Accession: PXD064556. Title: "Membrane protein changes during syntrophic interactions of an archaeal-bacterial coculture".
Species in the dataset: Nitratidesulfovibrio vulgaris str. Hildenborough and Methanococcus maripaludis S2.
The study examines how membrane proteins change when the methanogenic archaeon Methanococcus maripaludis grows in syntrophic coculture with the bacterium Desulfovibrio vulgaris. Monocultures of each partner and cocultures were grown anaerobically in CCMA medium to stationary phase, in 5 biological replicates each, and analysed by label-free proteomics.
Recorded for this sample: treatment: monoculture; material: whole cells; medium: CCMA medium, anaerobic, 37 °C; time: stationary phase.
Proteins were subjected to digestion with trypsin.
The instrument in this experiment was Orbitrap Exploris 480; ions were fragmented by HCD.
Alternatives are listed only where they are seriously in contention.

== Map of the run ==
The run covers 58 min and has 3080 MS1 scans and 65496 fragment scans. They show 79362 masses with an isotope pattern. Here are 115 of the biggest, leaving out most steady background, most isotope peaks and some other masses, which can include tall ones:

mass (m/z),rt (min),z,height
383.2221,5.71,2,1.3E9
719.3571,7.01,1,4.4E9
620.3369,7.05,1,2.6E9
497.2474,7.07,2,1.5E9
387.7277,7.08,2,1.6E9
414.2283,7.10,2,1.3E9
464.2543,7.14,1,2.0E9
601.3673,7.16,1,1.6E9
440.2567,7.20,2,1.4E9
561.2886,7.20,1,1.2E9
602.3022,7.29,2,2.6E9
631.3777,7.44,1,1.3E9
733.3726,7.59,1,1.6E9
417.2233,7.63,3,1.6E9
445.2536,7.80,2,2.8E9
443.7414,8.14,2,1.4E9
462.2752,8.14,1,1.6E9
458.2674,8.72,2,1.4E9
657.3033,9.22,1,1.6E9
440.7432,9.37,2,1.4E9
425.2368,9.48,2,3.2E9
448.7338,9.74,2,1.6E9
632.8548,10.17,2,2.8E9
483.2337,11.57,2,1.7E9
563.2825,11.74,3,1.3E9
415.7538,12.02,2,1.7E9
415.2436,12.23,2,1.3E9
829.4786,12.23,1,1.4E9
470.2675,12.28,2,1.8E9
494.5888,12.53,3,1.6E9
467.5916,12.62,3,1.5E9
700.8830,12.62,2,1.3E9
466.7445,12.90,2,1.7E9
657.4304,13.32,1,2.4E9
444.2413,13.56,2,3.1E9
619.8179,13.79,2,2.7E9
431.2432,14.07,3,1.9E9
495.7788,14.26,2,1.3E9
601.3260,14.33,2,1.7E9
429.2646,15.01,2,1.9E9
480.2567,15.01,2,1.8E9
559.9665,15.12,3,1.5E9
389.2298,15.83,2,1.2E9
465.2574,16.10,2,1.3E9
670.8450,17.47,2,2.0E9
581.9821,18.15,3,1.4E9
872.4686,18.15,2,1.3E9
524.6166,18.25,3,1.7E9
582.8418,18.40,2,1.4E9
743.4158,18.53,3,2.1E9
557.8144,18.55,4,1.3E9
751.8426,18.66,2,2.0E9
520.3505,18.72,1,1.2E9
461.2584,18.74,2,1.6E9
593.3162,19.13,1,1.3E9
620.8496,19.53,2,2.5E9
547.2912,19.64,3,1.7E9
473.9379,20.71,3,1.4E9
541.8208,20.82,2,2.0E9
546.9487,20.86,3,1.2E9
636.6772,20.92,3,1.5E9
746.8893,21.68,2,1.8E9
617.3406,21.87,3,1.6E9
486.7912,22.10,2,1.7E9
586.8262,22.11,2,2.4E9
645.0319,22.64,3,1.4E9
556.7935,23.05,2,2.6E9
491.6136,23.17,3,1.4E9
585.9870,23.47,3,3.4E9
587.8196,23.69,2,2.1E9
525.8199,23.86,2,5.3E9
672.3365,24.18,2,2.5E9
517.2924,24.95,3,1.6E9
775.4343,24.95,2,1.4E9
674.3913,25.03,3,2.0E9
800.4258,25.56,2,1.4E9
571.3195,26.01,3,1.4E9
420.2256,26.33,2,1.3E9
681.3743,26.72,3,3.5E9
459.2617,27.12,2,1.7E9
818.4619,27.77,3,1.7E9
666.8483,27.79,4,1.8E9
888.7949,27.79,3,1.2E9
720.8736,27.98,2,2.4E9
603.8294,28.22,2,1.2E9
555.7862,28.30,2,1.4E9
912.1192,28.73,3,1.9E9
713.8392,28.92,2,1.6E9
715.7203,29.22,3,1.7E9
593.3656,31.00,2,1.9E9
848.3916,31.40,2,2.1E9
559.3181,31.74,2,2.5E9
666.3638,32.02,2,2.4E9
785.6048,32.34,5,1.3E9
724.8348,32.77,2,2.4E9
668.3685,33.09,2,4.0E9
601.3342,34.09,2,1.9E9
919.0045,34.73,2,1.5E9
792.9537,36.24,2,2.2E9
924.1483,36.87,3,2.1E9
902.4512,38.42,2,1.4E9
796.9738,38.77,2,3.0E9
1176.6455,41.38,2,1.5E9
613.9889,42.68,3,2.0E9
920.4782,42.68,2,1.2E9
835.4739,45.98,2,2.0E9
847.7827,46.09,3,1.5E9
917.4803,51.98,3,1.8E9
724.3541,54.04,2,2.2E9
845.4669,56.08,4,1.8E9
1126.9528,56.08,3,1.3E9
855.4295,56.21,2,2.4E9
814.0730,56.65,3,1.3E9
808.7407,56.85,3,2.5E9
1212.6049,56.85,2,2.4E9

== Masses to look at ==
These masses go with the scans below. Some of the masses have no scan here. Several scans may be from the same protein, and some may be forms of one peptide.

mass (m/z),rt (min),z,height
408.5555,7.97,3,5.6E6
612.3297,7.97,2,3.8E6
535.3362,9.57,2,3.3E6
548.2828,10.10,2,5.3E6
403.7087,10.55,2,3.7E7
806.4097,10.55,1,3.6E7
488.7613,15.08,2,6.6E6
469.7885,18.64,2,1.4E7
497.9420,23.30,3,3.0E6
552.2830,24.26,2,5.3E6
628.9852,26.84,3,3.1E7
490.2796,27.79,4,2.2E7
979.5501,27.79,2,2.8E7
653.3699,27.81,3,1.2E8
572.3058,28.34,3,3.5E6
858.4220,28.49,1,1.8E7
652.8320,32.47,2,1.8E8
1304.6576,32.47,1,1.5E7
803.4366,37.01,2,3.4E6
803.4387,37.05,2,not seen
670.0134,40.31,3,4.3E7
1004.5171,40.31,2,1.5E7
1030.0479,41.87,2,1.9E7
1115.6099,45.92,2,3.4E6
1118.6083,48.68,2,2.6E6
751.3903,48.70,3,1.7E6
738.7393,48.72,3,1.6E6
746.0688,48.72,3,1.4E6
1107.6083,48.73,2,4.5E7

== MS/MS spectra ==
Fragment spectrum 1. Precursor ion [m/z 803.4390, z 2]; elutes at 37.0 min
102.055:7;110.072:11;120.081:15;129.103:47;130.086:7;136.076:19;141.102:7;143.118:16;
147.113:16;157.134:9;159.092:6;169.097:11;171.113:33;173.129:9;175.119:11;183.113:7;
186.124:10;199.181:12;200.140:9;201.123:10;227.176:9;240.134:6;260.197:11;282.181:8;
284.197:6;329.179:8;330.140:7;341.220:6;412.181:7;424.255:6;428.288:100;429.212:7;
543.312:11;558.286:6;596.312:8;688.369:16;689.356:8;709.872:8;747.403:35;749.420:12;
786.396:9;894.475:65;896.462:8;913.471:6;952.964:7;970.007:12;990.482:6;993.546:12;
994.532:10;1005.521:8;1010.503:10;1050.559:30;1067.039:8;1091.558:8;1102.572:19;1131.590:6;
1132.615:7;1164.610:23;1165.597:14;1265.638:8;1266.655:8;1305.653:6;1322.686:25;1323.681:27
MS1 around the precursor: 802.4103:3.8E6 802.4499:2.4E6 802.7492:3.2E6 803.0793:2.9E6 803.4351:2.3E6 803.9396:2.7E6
Candidate peptides:
1. VAIGTNGVFGFDPAIK, 99%
Interpreted peaks:
immonium F 120.081
y1-H2O 129.103
y1-NH3 130.086
int. PA-CO 141.102
a2 143.118
y1 147.113
int. PA 169.097
b2 171.113
y2 260.197
int. PAI 282.181
b3 284.197
int. GTNG 330.140
b4 341.220
b5-H2O 424.255
y4 428.288
y5 543.312
b7-NH3 596.312
y14-NH3^2+ 709.872
y7 747.403
y8 894.475
y9 993.546
y10 1050.559
y11 1164.610
y12 1265.638
y13-NH3 1305.653
y13 1322.686
y13 M+1 1323.681

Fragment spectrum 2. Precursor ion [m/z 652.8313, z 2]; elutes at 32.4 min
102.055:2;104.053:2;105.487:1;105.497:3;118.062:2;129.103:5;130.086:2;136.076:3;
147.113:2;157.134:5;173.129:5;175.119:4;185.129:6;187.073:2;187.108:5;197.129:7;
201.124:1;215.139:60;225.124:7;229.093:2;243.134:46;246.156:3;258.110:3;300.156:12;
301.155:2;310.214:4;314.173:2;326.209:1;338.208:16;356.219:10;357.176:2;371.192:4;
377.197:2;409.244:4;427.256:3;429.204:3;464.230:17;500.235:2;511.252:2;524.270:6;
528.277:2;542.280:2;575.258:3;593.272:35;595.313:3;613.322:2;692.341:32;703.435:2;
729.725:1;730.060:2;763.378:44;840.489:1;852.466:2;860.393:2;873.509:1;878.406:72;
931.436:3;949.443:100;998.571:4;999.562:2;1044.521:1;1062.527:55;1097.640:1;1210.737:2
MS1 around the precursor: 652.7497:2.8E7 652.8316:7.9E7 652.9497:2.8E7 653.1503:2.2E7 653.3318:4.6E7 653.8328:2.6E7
Candidate peptides:
1. EIIADAVESMAR, 99%
Interpreted peaks:
a1 102.055
immonium M 104.053
int. IA-CO 157.134
y1 175.119
int. IA 185.129
int. AD 187.073
a2 215.139
b2-H2O 225.124
b2 243.134
y2 246.156
int. ADA 258.110
int. IAD 300.156
b3-H2O 338.208
b3 356.219
int. ADAV 357.176
int. IADA 371.192
y3 377.197
b4-H2O 409.244
b4 427.256
y4 464.230
b5-H2O 524.270
b5 542.280
y5-H2O 575.258
y5 593.272
b6-H2O 595.313
b6 613.322
y6 692.341
y7 763.378
y8-H2O 860.393
y8 878.406
y9-H2O 931.436
y9 949.443
y10-H2O 1044.521
y10 1062.527
Apparently also in the isolation window: SLNNVTAQLMAYDEKGDVVLVSAHSKELVK, charge 5, m/z 652.55; its peaks: y1 147.113, b2 201.124, b5 528.277, y6 703.435, y9 998.571, y10 1097.640

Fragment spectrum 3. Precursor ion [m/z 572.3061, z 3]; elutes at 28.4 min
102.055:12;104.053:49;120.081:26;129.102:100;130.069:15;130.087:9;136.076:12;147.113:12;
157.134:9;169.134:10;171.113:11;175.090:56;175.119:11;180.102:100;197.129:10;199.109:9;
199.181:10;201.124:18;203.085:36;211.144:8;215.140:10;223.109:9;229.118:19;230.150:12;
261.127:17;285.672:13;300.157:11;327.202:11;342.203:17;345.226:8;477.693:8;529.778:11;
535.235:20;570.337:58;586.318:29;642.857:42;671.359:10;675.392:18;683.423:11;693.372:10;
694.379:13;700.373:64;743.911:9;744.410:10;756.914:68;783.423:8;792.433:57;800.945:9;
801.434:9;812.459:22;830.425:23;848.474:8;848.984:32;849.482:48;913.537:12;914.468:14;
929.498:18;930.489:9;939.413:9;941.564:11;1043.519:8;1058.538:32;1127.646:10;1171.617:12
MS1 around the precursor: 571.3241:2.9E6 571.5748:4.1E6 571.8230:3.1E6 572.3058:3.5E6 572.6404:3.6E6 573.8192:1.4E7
Candidate peptides:
1. MALDLLEVHRGGFEK, 99%
Interpreted peaks:
immonium E 102.055
immonium M 104.053
immonium F 120.081
y1-H2O 129.102
y2-NH3^2+ 130.069
y1-NH3 130.087
y1 147.113
a2 175.090
int. LD-CO 201.124
b2 203.085
int. LD 229.118
int. ALD 300.157
int. LDL 342.203
y9^2+ 529.778
y10^2+ 586.318
y11^2+ 642.857
y6 693.372
y12^2+ 700.373
y13^2+ 756.914
y14-H2O^2+ 783.423
y14^2+ 792.433
y7 830.425
y8 929.498
y9 1058.538
y10 1171.617
Apparently also in the isolation window: LM[+15.9949]PTKPLVMESVKEIPQLGR, charge 4, m/z 571.32; its peaks: y1 175.119, b2 261.127, y3 345.226, y5 570.337, y6 683.423, y7 812.459

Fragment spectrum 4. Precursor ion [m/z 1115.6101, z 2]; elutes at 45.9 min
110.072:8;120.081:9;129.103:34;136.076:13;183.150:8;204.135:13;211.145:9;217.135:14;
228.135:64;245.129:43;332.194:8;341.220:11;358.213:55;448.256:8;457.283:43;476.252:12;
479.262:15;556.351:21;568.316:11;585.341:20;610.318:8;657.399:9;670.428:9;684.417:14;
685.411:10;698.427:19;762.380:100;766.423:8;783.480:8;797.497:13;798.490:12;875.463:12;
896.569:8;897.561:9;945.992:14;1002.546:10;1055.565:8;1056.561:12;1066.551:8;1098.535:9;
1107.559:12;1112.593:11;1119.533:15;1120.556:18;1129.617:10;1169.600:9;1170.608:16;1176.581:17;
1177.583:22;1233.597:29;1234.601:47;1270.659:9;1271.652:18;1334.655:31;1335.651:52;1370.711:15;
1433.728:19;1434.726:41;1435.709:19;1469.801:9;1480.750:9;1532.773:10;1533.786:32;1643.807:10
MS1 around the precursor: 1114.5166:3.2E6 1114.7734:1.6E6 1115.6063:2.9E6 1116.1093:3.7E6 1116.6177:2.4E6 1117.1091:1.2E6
Candidate peptides:
1. LNIPFIVVTGGPM[+15.9949]LPGEFQGK, 99%
Interpreted peaks:
immonium F 120.081
y1-H2O 129.103
y2 204.135
b2 228.135
y3 332.194
b3 341.220
int. IPF 358.213
int. PFIV 457.283
y4 479.262
int. PFIVV 556.351
b5-NH3 568.316
b5 585.341
int. PFIVVT 657.399
a6 670.428
b6 698.427
y7 762.380
b7 797.497
y8 875.463
b8 896.569
y12-CH4SO 1169.600
y11 1176.581
y11 M+1 1177.583
y12 1233.597
y13 1334.655
y14 1433.728
y15 1532.773

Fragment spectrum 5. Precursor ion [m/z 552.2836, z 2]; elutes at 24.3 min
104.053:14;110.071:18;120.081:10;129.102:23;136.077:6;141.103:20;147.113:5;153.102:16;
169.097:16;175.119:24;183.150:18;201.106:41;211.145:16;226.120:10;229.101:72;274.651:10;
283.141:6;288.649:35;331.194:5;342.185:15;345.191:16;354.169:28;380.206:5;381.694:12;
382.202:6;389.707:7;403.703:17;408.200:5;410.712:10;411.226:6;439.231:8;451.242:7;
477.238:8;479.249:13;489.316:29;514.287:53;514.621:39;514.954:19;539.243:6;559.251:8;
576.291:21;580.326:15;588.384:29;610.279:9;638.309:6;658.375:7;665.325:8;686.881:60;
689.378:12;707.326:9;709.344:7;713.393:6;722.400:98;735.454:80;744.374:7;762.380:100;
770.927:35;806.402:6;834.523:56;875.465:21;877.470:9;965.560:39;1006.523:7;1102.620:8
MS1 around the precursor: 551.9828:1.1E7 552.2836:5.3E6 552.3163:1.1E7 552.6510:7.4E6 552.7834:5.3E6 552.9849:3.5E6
Candidate peptides:
1. PMLPGEFQGK, 60%
2. something unlisted, 40%
Interpreted peaks:
immonium M 104.053
immonium F 120.081
y1-H2O 129.102
y1 147.113
a2 201.106
b2 229.101
b3 342.185
y7^2+ 381.694
int. PGEFQ 559.251
y6 665.325
y7-H2O 744.374
y7 762.380
y8 875.465

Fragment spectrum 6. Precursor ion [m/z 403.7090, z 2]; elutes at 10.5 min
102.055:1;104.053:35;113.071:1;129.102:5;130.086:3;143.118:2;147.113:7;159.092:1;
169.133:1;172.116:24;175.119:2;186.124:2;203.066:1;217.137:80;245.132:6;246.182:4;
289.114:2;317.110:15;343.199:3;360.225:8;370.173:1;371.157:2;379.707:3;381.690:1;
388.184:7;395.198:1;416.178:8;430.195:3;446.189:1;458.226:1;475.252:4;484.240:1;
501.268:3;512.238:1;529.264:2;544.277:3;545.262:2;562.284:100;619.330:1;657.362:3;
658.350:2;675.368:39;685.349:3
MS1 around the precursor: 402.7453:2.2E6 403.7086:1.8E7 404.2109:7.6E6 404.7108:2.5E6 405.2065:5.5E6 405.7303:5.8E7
Candidate peptides:
1. MISDNVK, 99%
Interpreted peaks:
immonium M 104.053
y1-H2O 129.102
y1-NH3 130.086
y1 147.113
int. SD 203.066
a2 217.137
b2 245.132
y2 246.182
int. SDN 317.110
y3-NH3 343.199
y3 360.225
precursor-NH3^2+ 395.198
int. SDNV 416.178
int. ISDN 430.195
y4-NH3 458.226
y4 475.252
y5-H2O 544.277
y5-NH3 545.262
y5 562.284
y6-H2O 657.362
y6 675.368

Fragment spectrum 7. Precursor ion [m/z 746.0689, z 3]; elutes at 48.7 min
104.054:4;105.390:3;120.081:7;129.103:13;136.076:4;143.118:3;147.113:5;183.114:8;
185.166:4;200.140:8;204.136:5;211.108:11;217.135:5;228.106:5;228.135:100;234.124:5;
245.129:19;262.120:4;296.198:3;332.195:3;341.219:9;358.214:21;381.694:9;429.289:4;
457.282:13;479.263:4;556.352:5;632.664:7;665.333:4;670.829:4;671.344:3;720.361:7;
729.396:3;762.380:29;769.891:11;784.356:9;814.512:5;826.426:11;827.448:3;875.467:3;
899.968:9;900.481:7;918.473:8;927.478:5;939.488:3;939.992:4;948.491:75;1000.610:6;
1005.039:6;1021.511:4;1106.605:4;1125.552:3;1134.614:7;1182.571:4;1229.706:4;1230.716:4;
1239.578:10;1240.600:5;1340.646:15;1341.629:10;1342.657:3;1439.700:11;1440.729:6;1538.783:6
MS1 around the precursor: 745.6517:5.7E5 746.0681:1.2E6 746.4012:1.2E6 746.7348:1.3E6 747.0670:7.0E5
Candidate peptides: no reliable match

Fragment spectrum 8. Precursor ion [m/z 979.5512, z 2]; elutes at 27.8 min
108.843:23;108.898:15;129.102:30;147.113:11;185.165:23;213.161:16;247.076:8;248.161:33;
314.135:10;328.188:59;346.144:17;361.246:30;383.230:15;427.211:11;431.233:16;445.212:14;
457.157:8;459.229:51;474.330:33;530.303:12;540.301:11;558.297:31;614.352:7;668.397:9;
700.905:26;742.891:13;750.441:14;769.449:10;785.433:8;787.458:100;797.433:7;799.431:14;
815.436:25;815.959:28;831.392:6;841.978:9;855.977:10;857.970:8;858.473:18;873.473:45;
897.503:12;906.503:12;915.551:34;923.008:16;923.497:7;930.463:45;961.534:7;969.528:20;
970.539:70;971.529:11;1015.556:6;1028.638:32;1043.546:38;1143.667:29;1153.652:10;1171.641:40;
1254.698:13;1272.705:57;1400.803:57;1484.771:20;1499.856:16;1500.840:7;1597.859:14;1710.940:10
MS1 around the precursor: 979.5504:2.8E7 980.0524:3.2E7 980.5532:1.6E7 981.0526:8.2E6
Candidate peptides:
1. IVDMVKEDLKPTDILTK, 99%
Interpreted peaks:
y1-H2O 129.102
y1 147.113
a2 185.165
b2 213.161
int. DM 247.076
y2 248.161
int. PTD 314.135
b3 328.188
int. VDM 346.144
y3 361.246
a4 431.233
int. VDMV 445.212
b4 459.229
y4 474.330
a5 530.303
int. PTDIL 540.301
b5 558.297
y12^2+ 700.905
b13^2+ 742.891
y13^2+ 750.441
y7-H2O 769.449
y7 787.458
b14^2+ 799.431
b7 815.436
y14^2+ 815.959
b15^2+ 855.977
y15^2+ 873.473
b16^2+ 906.503
y8 915.551
y16^2+ 923.008
b8 930.463
precursor-H2O^2+ 970.539
a9 1015.556
y9 1028.638
b9 1043.546
y10 1143.667
b10 1171.641
y11-H2O 1254.698
y11 1272.705
y12 1400.803
b13 1484.771
b14 1597.859
b15 1710.940

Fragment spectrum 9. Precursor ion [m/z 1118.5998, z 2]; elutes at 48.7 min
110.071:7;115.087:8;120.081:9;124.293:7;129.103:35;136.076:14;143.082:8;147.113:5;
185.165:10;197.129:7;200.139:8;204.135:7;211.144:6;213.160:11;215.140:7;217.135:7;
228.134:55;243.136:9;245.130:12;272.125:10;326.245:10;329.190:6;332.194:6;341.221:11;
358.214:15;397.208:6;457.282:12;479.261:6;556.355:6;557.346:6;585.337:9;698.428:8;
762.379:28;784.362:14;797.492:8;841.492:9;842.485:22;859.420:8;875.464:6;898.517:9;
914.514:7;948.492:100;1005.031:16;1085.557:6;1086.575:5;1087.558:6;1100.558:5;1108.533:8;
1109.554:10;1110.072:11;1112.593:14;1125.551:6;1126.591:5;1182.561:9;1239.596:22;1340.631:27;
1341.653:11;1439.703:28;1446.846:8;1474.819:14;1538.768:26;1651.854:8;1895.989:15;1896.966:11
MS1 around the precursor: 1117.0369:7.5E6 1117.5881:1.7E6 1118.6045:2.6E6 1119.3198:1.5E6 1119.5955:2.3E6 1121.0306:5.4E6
Candidate peptides: unassigned

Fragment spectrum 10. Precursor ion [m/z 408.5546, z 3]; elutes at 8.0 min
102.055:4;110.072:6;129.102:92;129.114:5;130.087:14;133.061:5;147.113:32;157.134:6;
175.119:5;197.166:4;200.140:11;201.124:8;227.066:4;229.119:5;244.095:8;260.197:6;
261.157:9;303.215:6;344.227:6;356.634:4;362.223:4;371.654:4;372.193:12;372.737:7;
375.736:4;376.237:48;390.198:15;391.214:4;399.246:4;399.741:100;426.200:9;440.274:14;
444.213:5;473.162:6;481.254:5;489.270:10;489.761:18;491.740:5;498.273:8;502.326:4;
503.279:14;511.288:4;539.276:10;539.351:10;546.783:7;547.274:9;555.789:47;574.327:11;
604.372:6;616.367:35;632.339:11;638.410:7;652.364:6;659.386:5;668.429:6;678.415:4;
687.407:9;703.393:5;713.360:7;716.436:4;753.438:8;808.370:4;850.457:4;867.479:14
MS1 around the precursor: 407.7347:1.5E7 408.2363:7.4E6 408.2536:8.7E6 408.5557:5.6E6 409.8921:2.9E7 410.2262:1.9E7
Candidate peptides:
1. IDQNDVVHRK, 99%
Interpreted peaks:
immonium H 110.072
y1-H2O 129.102
immonium R 129.114
y1-NH3 130.087
y1 147.113
a2 201.124
b2 229.119
y2 303.215
y3 440.274
int. DQND 473.162
y8-H2O^2+ 489.270
y8-NH3^2+ 489.761
y8^2+ 498.273
b9^2+ 539.276
y9-H2O^2+ 546.783
y9-NH3^2+ 547.274
y9^2+ 555.789
y5 638.410
y6 753.438
y7-NH3 850.457
y7 867.479

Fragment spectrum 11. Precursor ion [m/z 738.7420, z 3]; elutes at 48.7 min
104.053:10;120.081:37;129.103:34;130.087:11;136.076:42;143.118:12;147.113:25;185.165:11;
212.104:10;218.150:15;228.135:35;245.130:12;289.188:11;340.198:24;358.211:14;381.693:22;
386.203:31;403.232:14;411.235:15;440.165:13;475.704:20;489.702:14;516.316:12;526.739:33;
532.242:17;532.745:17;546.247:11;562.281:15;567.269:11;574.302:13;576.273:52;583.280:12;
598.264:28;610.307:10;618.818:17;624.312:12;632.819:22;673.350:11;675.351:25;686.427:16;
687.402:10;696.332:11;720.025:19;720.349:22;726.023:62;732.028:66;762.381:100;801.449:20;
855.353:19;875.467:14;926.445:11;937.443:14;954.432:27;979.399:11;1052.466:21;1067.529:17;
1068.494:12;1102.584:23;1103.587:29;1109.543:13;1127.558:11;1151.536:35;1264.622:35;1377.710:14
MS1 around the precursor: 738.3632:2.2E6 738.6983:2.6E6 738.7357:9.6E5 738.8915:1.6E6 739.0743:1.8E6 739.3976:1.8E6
Relative to scan 4, the neutral mass is about 16.00 Da lighter. Recurring here: scan 4's b2, y7 and y8.
Candidate peptides:
1. LNIPFIVVTGGPMLPGEFQGK, 60%
2. something unlisted, 40%
Interpreted peaks:
immonium M 104.053
immonium F 120.081
y1-H2O 129.103
y1-NH3 130.087
y1 147.113
b2 228.135
y7^2+ 381.693
y7 762.381
y8 875.467

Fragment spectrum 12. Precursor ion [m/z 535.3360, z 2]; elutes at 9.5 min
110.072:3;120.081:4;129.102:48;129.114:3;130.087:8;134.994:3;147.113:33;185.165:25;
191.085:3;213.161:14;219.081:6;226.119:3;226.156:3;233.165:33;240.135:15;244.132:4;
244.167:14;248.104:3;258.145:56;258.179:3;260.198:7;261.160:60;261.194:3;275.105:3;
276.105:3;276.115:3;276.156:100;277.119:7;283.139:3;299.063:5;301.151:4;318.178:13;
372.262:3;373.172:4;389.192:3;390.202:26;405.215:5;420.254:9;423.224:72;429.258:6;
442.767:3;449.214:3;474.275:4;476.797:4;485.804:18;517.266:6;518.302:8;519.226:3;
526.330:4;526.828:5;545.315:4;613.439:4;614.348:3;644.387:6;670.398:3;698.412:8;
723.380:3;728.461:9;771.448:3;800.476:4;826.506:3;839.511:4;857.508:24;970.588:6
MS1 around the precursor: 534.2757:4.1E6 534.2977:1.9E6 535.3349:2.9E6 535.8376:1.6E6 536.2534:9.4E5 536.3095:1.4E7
Candidate peptides:
1. VLEDKLKPK, 99%
Interpreted peaks:
y1-H2O 129.102
y1-NH3 130.087
y1 147.113
a2 185.165
b2 213.161
y2-H2O 226.156
y2 244.167
y3 372.262
int. EDK 373.172
y7-H2O^2+ 420.254
y7^2+ 429.258
y8-H2O^2+ 476.797
y8^2+ 485.804
precursor-H2O^2+ 526.330
precursor-NH3^2+ 526.828
y5 613.439
b6 698.412
y6 728.461
b7 826.506
y7-H2O 839.511
y7 857.508
y8 970.588

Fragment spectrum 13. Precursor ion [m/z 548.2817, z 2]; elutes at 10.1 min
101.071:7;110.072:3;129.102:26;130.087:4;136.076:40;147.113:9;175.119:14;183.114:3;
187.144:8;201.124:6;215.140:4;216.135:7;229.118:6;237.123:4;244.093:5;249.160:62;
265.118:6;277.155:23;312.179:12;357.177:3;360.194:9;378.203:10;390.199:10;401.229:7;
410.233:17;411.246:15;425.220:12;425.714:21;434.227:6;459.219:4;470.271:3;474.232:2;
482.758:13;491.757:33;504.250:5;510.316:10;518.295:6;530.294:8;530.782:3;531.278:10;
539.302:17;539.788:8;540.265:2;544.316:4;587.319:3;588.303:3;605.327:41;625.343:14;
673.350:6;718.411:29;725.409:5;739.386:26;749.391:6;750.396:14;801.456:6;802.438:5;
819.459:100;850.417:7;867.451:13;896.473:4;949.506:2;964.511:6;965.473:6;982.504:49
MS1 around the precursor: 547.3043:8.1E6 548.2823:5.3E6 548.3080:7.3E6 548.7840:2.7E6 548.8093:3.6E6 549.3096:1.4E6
Compared with scan 10, the neutral mass is about 128.09 Da lighter. The peaks in common include scan 10's b2. Shifted by that mass: that scan's y2 to 175.119 (y1 here), y3 to 312.179 (y2 here), y5 to 510.316 (y4 here), y6 to 625.343 (y5 here), y7 to 739.386 (y6 here).
Candidate peptides:
1. IDQNDVVHR, 99%
Interpreted peaks:
immonium Q 101.071
immonium H 110.072
y1 175.119
a2 201.124
b2 229.118
y2 312.179
b3 357.177
y3 411.246
y7-H2O^2+ 425.220
y7-NH3^2+ 425.714
y7^2+ 434.227
y4 510.316
y5 625.343
y6 739.386
y7-NH3 850.417
y7 867.451
Apparently also in the isolation window: IYTISKNEK, charge 2, m/z 548.31; its peaks: y1 147.113, b2 277.155, b3 378.203, y3 390.199, y4 518.295, y5 605.327, y6 718.411, y7 819.459, b8 949.506

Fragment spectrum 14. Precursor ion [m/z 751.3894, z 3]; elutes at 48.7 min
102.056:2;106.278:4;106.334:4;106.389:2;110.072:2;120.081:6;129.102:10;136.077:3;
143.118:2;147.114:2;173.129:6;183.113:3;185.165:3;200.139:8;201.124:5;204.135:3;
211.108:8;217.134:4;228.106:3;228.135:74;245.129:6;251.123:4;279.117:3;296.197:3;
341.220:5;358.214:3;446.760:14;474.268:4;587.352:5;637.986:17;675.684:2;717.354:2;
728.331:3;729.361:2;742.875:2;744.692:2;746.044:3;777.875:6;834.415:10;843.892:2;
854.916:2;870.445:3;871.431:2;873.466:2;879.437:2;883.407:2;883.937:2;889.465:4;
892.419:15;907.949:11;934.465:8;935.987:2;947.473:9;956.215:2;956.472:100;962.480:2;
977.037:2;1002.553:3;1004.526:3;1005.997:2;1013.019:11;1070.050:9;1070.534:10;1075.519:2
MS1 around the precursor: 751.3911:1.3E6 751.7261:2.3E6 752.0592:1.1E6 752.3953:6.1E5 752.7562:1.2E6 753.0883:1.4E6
Candidate peptides:
1. LNIPFIVVTGGPMLPGEFQGK with a calcium ion in place of two protons (+37.947 Da); the site is not settled, 40%
2. something unlisted, 60%
Interpreted peaks:
immonium F 120.081
y1-H2O 129.102
y1 147.114
int. VT-CO 173.129
int. VT-H2O 183.113
a2 200.139
int. VT 201.124
y2 204.135
b2-NH3 211.108
int. PF-CO 217.134
b2 228.135
int. PF 245.129
b3 341.220
int. IPF 358.214
y18^3+ 637.986
y19^3+ 675.684
y14^2+ 728.331
y15^2+ 777.875
y16^2+ 834.415
y17^2+ 907.949
y18-H2O^2+ 947.473
y18^2+ 956.472
y19^2+ 1013.019
y20^2+ 1070.050

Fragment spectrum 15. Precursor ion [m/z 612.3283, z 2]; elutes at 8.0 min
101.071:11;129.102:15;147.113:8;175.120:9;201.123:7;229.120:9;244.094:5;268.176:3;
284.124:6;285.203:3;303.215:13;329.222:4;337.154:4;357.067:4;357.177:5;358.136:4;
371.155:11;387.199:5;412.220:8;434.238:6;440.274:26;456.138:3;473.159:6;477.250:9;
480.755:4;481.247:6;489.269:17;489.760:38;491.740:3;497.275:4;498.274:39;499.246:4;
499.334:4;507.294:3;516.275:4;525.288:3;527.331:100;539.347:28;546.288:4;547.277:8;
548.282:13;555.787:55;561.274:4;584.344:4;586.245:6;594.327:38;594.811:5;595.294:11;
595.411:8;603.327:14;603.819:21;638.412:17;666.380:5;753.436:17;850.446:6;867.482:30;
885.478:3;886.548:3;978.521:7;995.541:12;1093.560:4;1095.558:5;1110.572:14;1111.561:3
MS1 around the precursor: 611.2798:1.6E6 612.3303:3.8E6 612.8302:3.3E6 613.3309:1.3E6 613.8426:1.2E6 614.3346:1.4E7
Same neutral mass as scan 10, in a different charge state and at about the same time. Recurring here: that scan's y1, y2, y3, y5, y6, y7, y8^2+ and y9^2+.
Candidate peptides:
1. IDQNDVVHRK, 99%
Interpreted peaks:
immonium Q 101.071
y1-H2O 129.102
y1 147.113
a2 201.123
b2 229.120
int. DQ 244.094
y2-H2O 285.203
y2 303.215
b3 357.177
int. DQN 358.136
y3 440.274
y8-H2O^2+ 489.269
y8-NH3^2+ 489.760
y8^2+ 498.274
y4 539.347
y9-NH3^2+ 547.277
y9^2+ 555.787
b5 586.245
precursor-H2O^2+ 603.327
precursor-NH3^2+ 603.819
y5 638.412
y6 753.436
y7-NH3 850.446
y7 867.482
y8-NH3 978.521
y8 995.541
y9 1110.572

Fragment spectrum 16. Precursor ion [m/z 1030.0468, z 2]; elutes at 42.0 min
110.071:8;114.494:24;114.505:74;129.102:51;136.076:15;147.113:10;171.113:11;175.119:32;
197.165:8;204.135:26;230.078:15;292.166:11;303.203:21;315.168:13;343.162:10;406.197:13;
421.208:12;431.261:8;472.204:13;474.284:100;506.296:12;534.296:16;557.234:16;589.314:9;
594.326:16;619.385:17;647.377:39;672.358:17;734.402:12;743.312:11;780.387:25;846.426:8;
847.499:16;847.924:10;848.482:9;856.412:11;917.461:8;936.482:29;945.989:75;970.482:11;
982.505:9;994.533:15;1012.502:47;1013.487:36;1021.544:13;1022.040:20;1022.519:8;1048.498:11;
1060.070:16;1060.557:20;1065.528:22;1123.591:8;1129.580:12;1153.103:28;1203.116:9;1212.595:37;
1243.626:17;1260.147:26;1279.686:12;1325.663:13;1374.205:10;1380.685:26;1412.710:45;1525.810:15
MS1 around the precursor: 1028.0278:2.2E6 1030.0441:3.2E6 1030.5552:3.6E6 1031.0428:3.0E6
Candidate peptides:
1. KYELISLFEGVGEYQVGK, 99%
Interpreted peaks:
y1-H2O 129.102
immonium Y 136.076
y1 147.113
y2 204.135
b2 292.166
y3 303.203
int. YEL 406.197
b3 421.208
y4 431.261
a4 506.296
b4 534.296
y5 594.326
a5 619.385
b5 647.377
b6 734.402
y7 780.387
b7 847.499
y9 936.482
precursor-NH3^2+ 1021.544
precursor-NH3^2+ M+1 1022.040
y10-NH3 1048.498
y10 1065.528
b9 1123.591
y11 1212.595
b11 1279.686
y12 1325.663
y13 1412.710
y14 1525.810
Apparently also in the isolation window: DGGIEVDVGEPIVVYRETIMGTSPEIEGK, charge 3, m/z 1030.52; its peaks: b3 230.078, b4 343.162, b5 472.204, y6 672.358, y9 917.461

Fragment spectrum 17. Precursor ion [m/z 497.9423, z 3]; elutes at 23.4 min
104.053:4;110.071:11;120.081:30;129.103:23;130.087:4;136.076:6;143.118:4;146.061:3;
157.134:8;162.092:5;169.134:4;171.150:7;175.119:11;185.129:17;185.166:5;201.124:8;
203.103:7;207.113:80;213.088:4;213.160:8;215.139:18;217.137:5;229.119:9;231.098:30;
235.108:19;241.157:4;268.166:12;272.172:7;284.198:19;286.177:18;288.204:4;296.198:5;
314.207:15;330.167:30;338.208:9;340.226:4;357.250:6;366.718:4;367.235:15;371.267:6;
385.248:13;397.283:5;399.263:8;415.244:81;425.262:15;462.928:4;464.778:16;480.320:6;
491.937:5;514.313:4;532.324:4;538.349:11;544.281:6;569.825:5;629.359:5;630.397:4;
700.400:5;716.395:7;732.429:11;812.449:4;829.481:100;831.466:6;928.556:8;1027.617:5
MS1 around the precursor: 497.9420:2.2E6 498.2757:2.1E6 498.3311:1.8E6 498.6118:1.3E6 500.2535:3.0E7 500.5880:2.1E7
Candidate peptides:
1. SFTEVVPGHIHLR, 99%
Interpreted peaks:
immonium H 110.071
immonium F 120.081
y1 175.119
int. EV-CO 201.124
int. TE-CO 203.103
a2 207.113
int. TE-H2O 213.088
int. EV 229.119
int. TE 231.098
b2 235.108
y2 288.204
int. VVP 296.198
int. TEV 330.167
y5^2+ 338.208
y6^2+ 366.718
y7^2+ 415.244
y3 425.262
y8^2+ 464.778
precursor-H2O^3+ 491.937
y9^2+ 514.313
y4 538.349
y10-H2O^2+ 569.825
y11^2+ 629.359
y6 732.429
y7-NH3 812.449
y7 829.481
y8 928.556
y9 1027.617

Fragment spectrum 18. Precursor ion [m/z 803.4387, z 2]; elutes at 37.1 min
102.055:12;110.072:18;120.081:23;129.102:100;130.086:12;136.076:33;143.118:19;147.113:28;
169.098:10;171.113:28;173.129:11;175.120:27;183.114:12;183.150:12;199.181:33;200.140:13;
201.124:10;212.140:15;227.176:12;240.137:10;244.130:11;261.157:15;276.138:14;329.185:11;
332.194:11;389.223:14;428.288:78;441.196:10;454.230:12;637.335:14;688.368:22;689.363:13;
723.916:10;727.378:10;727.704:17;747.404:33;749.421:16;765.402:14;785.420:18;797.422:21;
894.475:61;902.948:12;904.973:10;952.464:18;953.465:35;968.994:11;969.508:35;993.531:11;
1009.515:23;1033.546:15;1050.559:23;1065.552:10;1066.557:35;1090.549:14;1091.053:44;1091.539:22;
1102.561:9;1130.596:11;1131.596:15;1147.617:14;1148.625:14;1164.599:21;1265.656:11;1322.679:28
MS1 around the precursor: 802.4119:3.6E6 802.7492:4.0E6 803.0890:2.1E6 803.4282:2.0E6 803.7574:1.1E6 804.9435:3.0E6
Same precursor as scan 1 and at about the same time. Recurring here: scan 1's y4, y7, y8, y9, y10, y11, y12 and y13.
Candidate peptides:
1. VAIGTNGVFGFDPAIK, 99%
Interpreted peaks:
immonium F 120.081
y1-H2O 129.102
y1-NH3 130.086
a2 143.118
y1 147.113
b2 171.113
y4 428.288
y7 747.404
y8 894.475
y9 993.531
y10-NH3 1033.546
y10 1050.559
y11 1164.599
y12 1265.656
y13 1322.679

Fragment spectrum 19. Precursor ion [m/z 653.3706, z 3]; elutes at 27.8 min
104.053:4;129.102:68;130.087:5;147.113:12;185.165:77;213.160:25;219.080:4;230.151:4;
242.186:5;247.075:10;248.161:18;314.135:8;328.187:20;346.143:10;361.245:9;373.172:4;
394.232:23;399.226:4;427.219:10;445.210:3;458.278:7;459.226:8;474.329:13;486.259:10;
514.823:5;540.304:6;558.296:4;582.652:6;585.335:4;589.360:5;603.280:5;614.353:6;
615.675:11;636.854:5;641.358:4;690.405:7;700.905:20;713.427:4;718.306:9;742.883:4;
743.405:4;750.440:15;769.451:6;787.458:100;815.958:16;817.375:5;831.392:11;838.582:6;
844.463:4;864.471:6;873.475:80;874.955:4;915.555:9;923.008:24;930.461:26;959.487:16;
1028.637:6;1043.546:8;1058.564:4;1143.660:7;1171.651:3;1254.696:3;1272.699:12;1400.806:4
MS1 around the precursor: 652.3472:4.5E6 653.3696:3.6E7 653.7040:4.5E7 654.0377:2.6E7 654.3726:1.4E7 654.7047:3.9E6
Same neutral mass as scan 8, in a different charge state and at about the same time. Shared peaks include that scan's y10, y11, y12, y12^2+, y13^2+, y14^2+, y15^2+ and y16^2+.
Candidate peptides:
1. IVDMVKEDLKPTDILTK, 99%
Interpreted peaks:
immonium M 104.053
y1-H2O 129.102
y1-NH3 130.087
y1 147.113
a2 185.165
b2 213.160
int. DM-CO 219.080
y2-H2O 230.151
int. LK 242.186
int. DM 247.075
y2 248.161
int. PTD 314.135
b3 328.187
int. VDM 346.143
y3 361.245
int. KED 373.172
y7^2+ 394.232
int. PTDI 427.219
int. VDMV 445.210
y8^2+ 458.278
b4 459.226
y4 474.329
int. KEDL 486.259
y9^2+ 514.823
int. PTDIL 540.304
b5 558.296
y15^3+ 582.652
y5 589.360
y16^3+ 615.675
y11^2+ 636.854
y6 690.405
y12^2+ 700.905
b13^2+ 742.883
y13^2+ 750.440
y7-H2O 769.451
y7 787.458
y14^2+ 815.958
y15-H2O^2+ 864.471
y15^2+ 873.475
y8 915.555
y16^2+ 923.008
b8 930.461
y9 1028.637
b9 1043.546
y10 1143.660
b10 1171.651
y11-H2O 1254.696
y11 1272.699
y12 1400.806

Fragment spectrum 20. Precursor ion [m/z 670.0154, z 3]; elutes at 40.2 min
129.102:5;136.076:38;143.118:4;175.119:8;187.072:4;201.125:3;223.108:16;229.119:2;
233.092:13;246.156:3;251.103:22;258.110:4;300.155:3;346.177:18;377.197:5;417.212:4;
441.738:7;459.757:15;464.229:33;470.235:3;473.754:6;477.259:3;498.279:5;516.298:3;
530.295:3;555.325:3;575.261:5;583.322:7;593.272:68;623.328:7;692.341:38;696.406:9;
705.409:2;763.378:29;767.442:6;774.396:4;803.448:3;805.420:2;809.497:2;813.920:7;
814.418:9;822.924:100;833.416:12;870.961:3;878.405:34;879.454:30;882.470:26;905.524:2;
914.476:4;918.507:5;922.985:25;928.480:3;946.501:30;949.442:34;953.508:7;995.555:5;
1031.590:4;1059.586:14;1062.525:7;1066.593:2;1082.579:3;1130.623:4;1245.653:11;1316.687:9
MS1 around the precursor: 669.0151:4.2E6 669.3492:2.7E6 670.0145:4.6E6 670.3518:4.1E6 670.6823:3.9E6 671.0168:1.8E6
Compared with scan 2, the neutral mass is about 703.38 Da heavier. Recurring here: that scan's y3, y4, y5, y6, y7, y8, y9 and y10. Shifted by that mass: that scan's b2 to 946.501 (b8 here), b3 to 1059.586 (b9 here), b4 to 1130.623 (b10 here), b5 to 1245.653 (b11 here), b6 to 1316.687 (b12 here).
Candidate peptides:
1. YSLPSREIIADAVESMAR, 99%
Interpreted peaks:
immonium Y 136.076
y1 175.119
int. AD 187.072
int. SL 201.125
a2 223.108
int. VE 229.119
b2-H2O 233.092
y2 246.156
b2 251.103
int. ADA 258.110
int. IAD 300.155
b3-H2O 346.177
y3 377.197
b7^2+ 417.212
y4 464.229
int. PSRE 470.235
b8^2+ 473.754
b9^2+ 530.295
y5-H2O 575.261
int. PSREI 583.322
y5 593.272
b11^2+ 623.328
y6 692.341
int. PSREII 696.406
y7 763.378
y14^2+ 774.396
a7 805.420
y15-H2O^2+ 813.920
y15-NH3^2+ 814.418
y15^2+ 822.924
b7 833.416
y8 878.405
y17-NH3^2+ 914.476
a8 918.507
y17^2+ 922.985
b8 946.501
y9 949.442
a9 1031.590
b9 1059.586
y10 1062.525
b10 1130.623
b11 1245.653
b12 1316.687

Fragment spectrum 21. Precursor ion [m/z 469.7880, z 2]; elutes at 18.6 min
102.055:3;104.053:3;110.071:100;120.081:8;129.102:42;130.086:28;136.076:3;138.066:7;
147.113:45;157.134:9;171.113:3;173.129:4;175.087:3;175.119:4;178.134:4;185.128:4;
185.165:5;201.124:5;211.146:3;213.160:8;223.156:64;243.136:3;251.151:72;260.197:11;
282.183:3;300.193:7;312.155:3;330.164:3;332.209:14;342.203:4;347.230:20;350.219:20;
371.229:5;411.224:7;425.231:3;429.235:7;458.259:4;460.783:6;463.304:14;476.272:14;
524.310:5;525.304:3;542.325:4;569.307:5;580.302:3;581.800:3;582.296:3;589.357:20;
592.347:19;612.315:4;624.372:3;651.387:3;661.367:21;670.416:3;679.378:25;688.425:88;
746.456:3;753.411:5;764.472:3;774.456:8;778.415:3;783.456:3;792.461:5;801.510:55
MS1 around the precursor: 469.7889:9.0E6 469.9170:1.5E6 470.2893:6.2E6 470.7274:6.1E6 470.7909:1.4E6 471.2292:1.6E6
Candidate peptides:
1. HLVIESLK, 99%
Interpreted peaks:
immonium E 102.055
immonium H 110.071
y1-H2O 129.102
y1-NH3 130.086
y1 147.113
int. SL-CO 173.129
int. LV-CO 185.165
int. SL 201.124
int. LV 213.160
a2 223.156
int. IE 243.136
b2 251.151
y2 260.197
b3-H2O 332.209
int. VIE 342.203
y3 347.230
b3 350.219
int. VIES 429.235
y4-H2O 458.259
precursor-H2O^2+ 460.783
b4 463.304
y4 476.272
y5 589.357
b5 592.347
a6 651.387
b6-H2O 661.367
y6-H2O 670.416
b6 679.378
y6 688.425
a7 764.472
b7-H2O 774.456
b7 792.461
y7 801.510

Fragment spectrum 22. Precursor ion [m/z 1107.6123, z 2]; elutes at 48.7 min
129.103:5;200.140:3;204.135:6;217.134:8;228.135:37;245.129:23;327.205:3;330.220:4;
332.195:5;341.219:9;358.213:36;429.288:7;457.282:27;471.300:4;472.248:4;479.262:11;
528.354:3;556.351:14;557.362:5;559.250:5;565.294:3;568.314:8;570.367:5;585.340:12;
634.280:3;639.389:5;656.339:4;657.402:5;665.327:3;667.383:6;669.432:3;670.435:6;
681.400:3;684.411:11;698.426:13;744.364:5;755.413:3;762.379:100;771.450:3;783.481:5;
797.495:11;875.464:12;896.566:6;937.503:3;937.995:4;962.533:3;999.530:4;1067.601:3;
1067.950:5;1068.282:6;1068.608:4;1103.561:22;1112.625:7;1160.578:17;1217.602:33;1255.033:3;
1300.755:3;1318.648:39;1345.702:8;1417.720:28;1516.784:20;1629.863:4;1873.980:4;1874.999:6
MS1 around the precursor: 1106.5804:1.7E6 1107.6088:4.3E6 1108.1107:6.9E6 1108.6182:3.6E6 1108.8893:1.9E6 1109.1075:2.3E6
Relative to scan 4, the neutral mass is about 16.00 Da lighter. The peaks in common include scan 4's b6, b7, b8, y2, y3, y4, y7 and y8. Moved by the same mass: that scan's y11 to 1160.578, y12 to 1217.602, y13 to 1318.648, y14 to 1417.720, y15 to 1516.784.
Candidate peptides:
1. LNIPFIVVTGGPMLPGEFQGK, 99%
Interpreted peaks:
y1-H2O 129.103
a2 200.140
y2 204.135
int. PF-CO 217.134
b2 228.135
int. PF 245.129
y3 332.195
b3 341.219
int. IPF 358.213
int. PFIV 457.282
int. IPFI 471.300
y4 479.262
int. PFIVV 556.351
int. PGEFQ 559.250
b5-NH3 568.314
b5 585.340
int. PFIVVT 657.402
y6 665.327
a6 670.435
b6-NH3 681.400
b6 698.426
y7-H2O 744.364
y7 762.379
b7 797.495
y8 875.464
b8 896.566
y18^2+ 937.503
y10 1103.561
y11 1160.578
y12 1217.602
y13 1318.648
y14 1417.720
y15 1516.784
y16 1629.863
y18 1873.980
y18 M+1 1874.999

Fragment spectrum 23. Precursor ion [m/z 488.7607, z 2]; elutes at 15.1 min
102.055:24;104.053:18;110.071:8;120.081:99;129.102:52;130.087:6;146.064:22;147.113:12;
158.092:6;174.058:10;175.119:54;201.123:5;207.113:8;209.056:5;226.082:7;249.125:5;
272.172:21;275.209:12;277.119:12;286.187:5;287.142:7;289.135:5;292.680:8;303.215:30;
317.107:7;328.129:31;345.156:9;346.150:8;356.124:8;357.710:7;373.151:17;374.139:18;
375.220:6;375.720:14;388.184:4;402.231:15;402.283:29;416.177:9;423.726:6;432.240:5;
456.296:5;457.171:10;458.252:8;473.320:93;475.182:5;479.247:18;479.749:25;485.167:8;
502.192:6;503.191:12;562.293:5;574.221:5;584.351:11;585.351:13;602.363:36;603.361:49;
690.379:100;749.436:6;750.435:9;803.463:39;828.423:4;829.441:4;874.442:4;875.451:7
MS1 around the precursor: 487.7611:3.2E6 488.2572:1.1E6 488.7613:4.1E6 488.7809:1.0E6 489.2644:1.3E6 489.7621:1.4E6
Candidate peptides:
1. [+42.0106]-MISDNVKK, 90%
Interpreted peaks:
immonium M 104.053
y1-H2O 129.102
y1-NH3 130.087
a1 146.064
y1 147.113
b1 174.058
y2 275.209
b2 287.142
int. SDN 317.107
y7^2+ 402.231
int. SDNV 416.177
y6 690.379
y7 803.463

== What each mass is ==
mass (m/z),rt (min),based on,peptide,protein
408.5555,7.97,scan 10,IDQNDVVHRK,Conserved hypothetical archaeal protein (Q6LXV3)
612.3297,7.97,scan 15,IDQNDVVHRK,Conserved hypothetical archaeal protein (Q6LXV3)
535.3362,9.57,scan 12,VLEDKLKPK,Conserved hypothetical archaeal protein (Q6LXV3)
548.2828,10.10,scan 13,IDQNDVVHR,Conserved hypothetical archaeal protein (Q6LXV3)
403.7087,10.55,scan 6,MISDNVK,ilvD
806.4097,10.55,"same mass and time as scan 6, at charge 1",MISDNVK,ilvD
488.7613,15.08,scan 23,[+42.0106]-MISDNVKK,ilvD
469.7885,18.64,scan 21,HLVIESLK,Conserved hypothetical archaeal protein (Q6LXV3)
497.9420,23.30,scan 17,SFTEVVPGHIHLR,ilvD
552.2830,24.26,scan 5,PMLPGEFQGK (uncertain),"ilvD, if the peptide is right"
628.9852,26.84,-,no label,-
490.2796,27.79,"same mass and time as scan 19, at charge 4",IVDMVKEDLKPTDILTK,ilvD
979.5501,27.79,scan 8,IVDMVKEDLKPTDILTK,ilvD
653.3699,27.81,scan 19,IVDMVKEDLKPTDILTK,ilvD
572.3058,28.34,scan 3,MALDLLEVHRGGFEK,Conserved hypothetical archaeal protein (Q6LXV3)
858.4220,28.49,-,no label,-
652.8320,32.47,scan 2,EIIADAVESMAR,ilvD
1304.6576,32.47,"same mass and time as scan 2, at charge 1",EIIADAVESMAR,ilvD
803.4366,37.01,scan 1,VAIGTNGVFGFDPAIK,Conserved hypothetical archaeal protein (Q6LXV3)
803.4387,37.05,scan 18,VAIGTNGVFGFDPAIK,Conserved hypothetical archaeal protein (Q6LXV3)
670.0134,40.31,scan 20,YSLPSREIIADAVESMAR,ilvD
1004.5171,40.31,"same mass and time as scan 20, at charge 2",YSLPSREIIADAVESMAR,ilvD
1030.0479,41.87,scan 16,KYELISLFEGVGEYQVGK,ilvD
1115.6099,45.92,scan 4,LNIPFIVVTGGPM[+15.9949]LPGEFQGK,ilvD
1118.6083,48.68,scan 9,no label,-
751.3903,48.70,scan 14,"LNIPFIVVTGGPMLPGEFQGK, carrying a calcium ion in place of two protons (+37.947 Da) at an undetermined site (only a guess)","ilvD, if the peptide is right"
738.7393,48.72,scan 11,LNIPFIVVTGGPMLPGEFQGK (uncertain),"ilvD, if the peptide is right"
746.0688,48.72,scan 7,no label,-
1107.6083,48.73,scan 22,LNIPFIVVTGGPMLPGEFQGK,ilvD

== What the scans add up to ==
- Scans 1, 3, 10, 12, 13, 15, 18 and 21: 6 peptides of Conserved hypothetical archaeal protein (MMP1243, Q6LXV3). These scans cover residues 18-26, 41-55, 64-73, 140-155 and 202-209 of its 217 residues.
- Scans 2, 4, 6, 8, 16, 17, 19, 20, 22 and 23: 8 peptides of Dihydroxy-acid dehydratase (ilvD, Q6M0F3). These scans cover residues 1-8, 39-51, 89-106, 133-171 and 235-251 of its 550 residues. Scans 5, 11 and 14 may belong here too.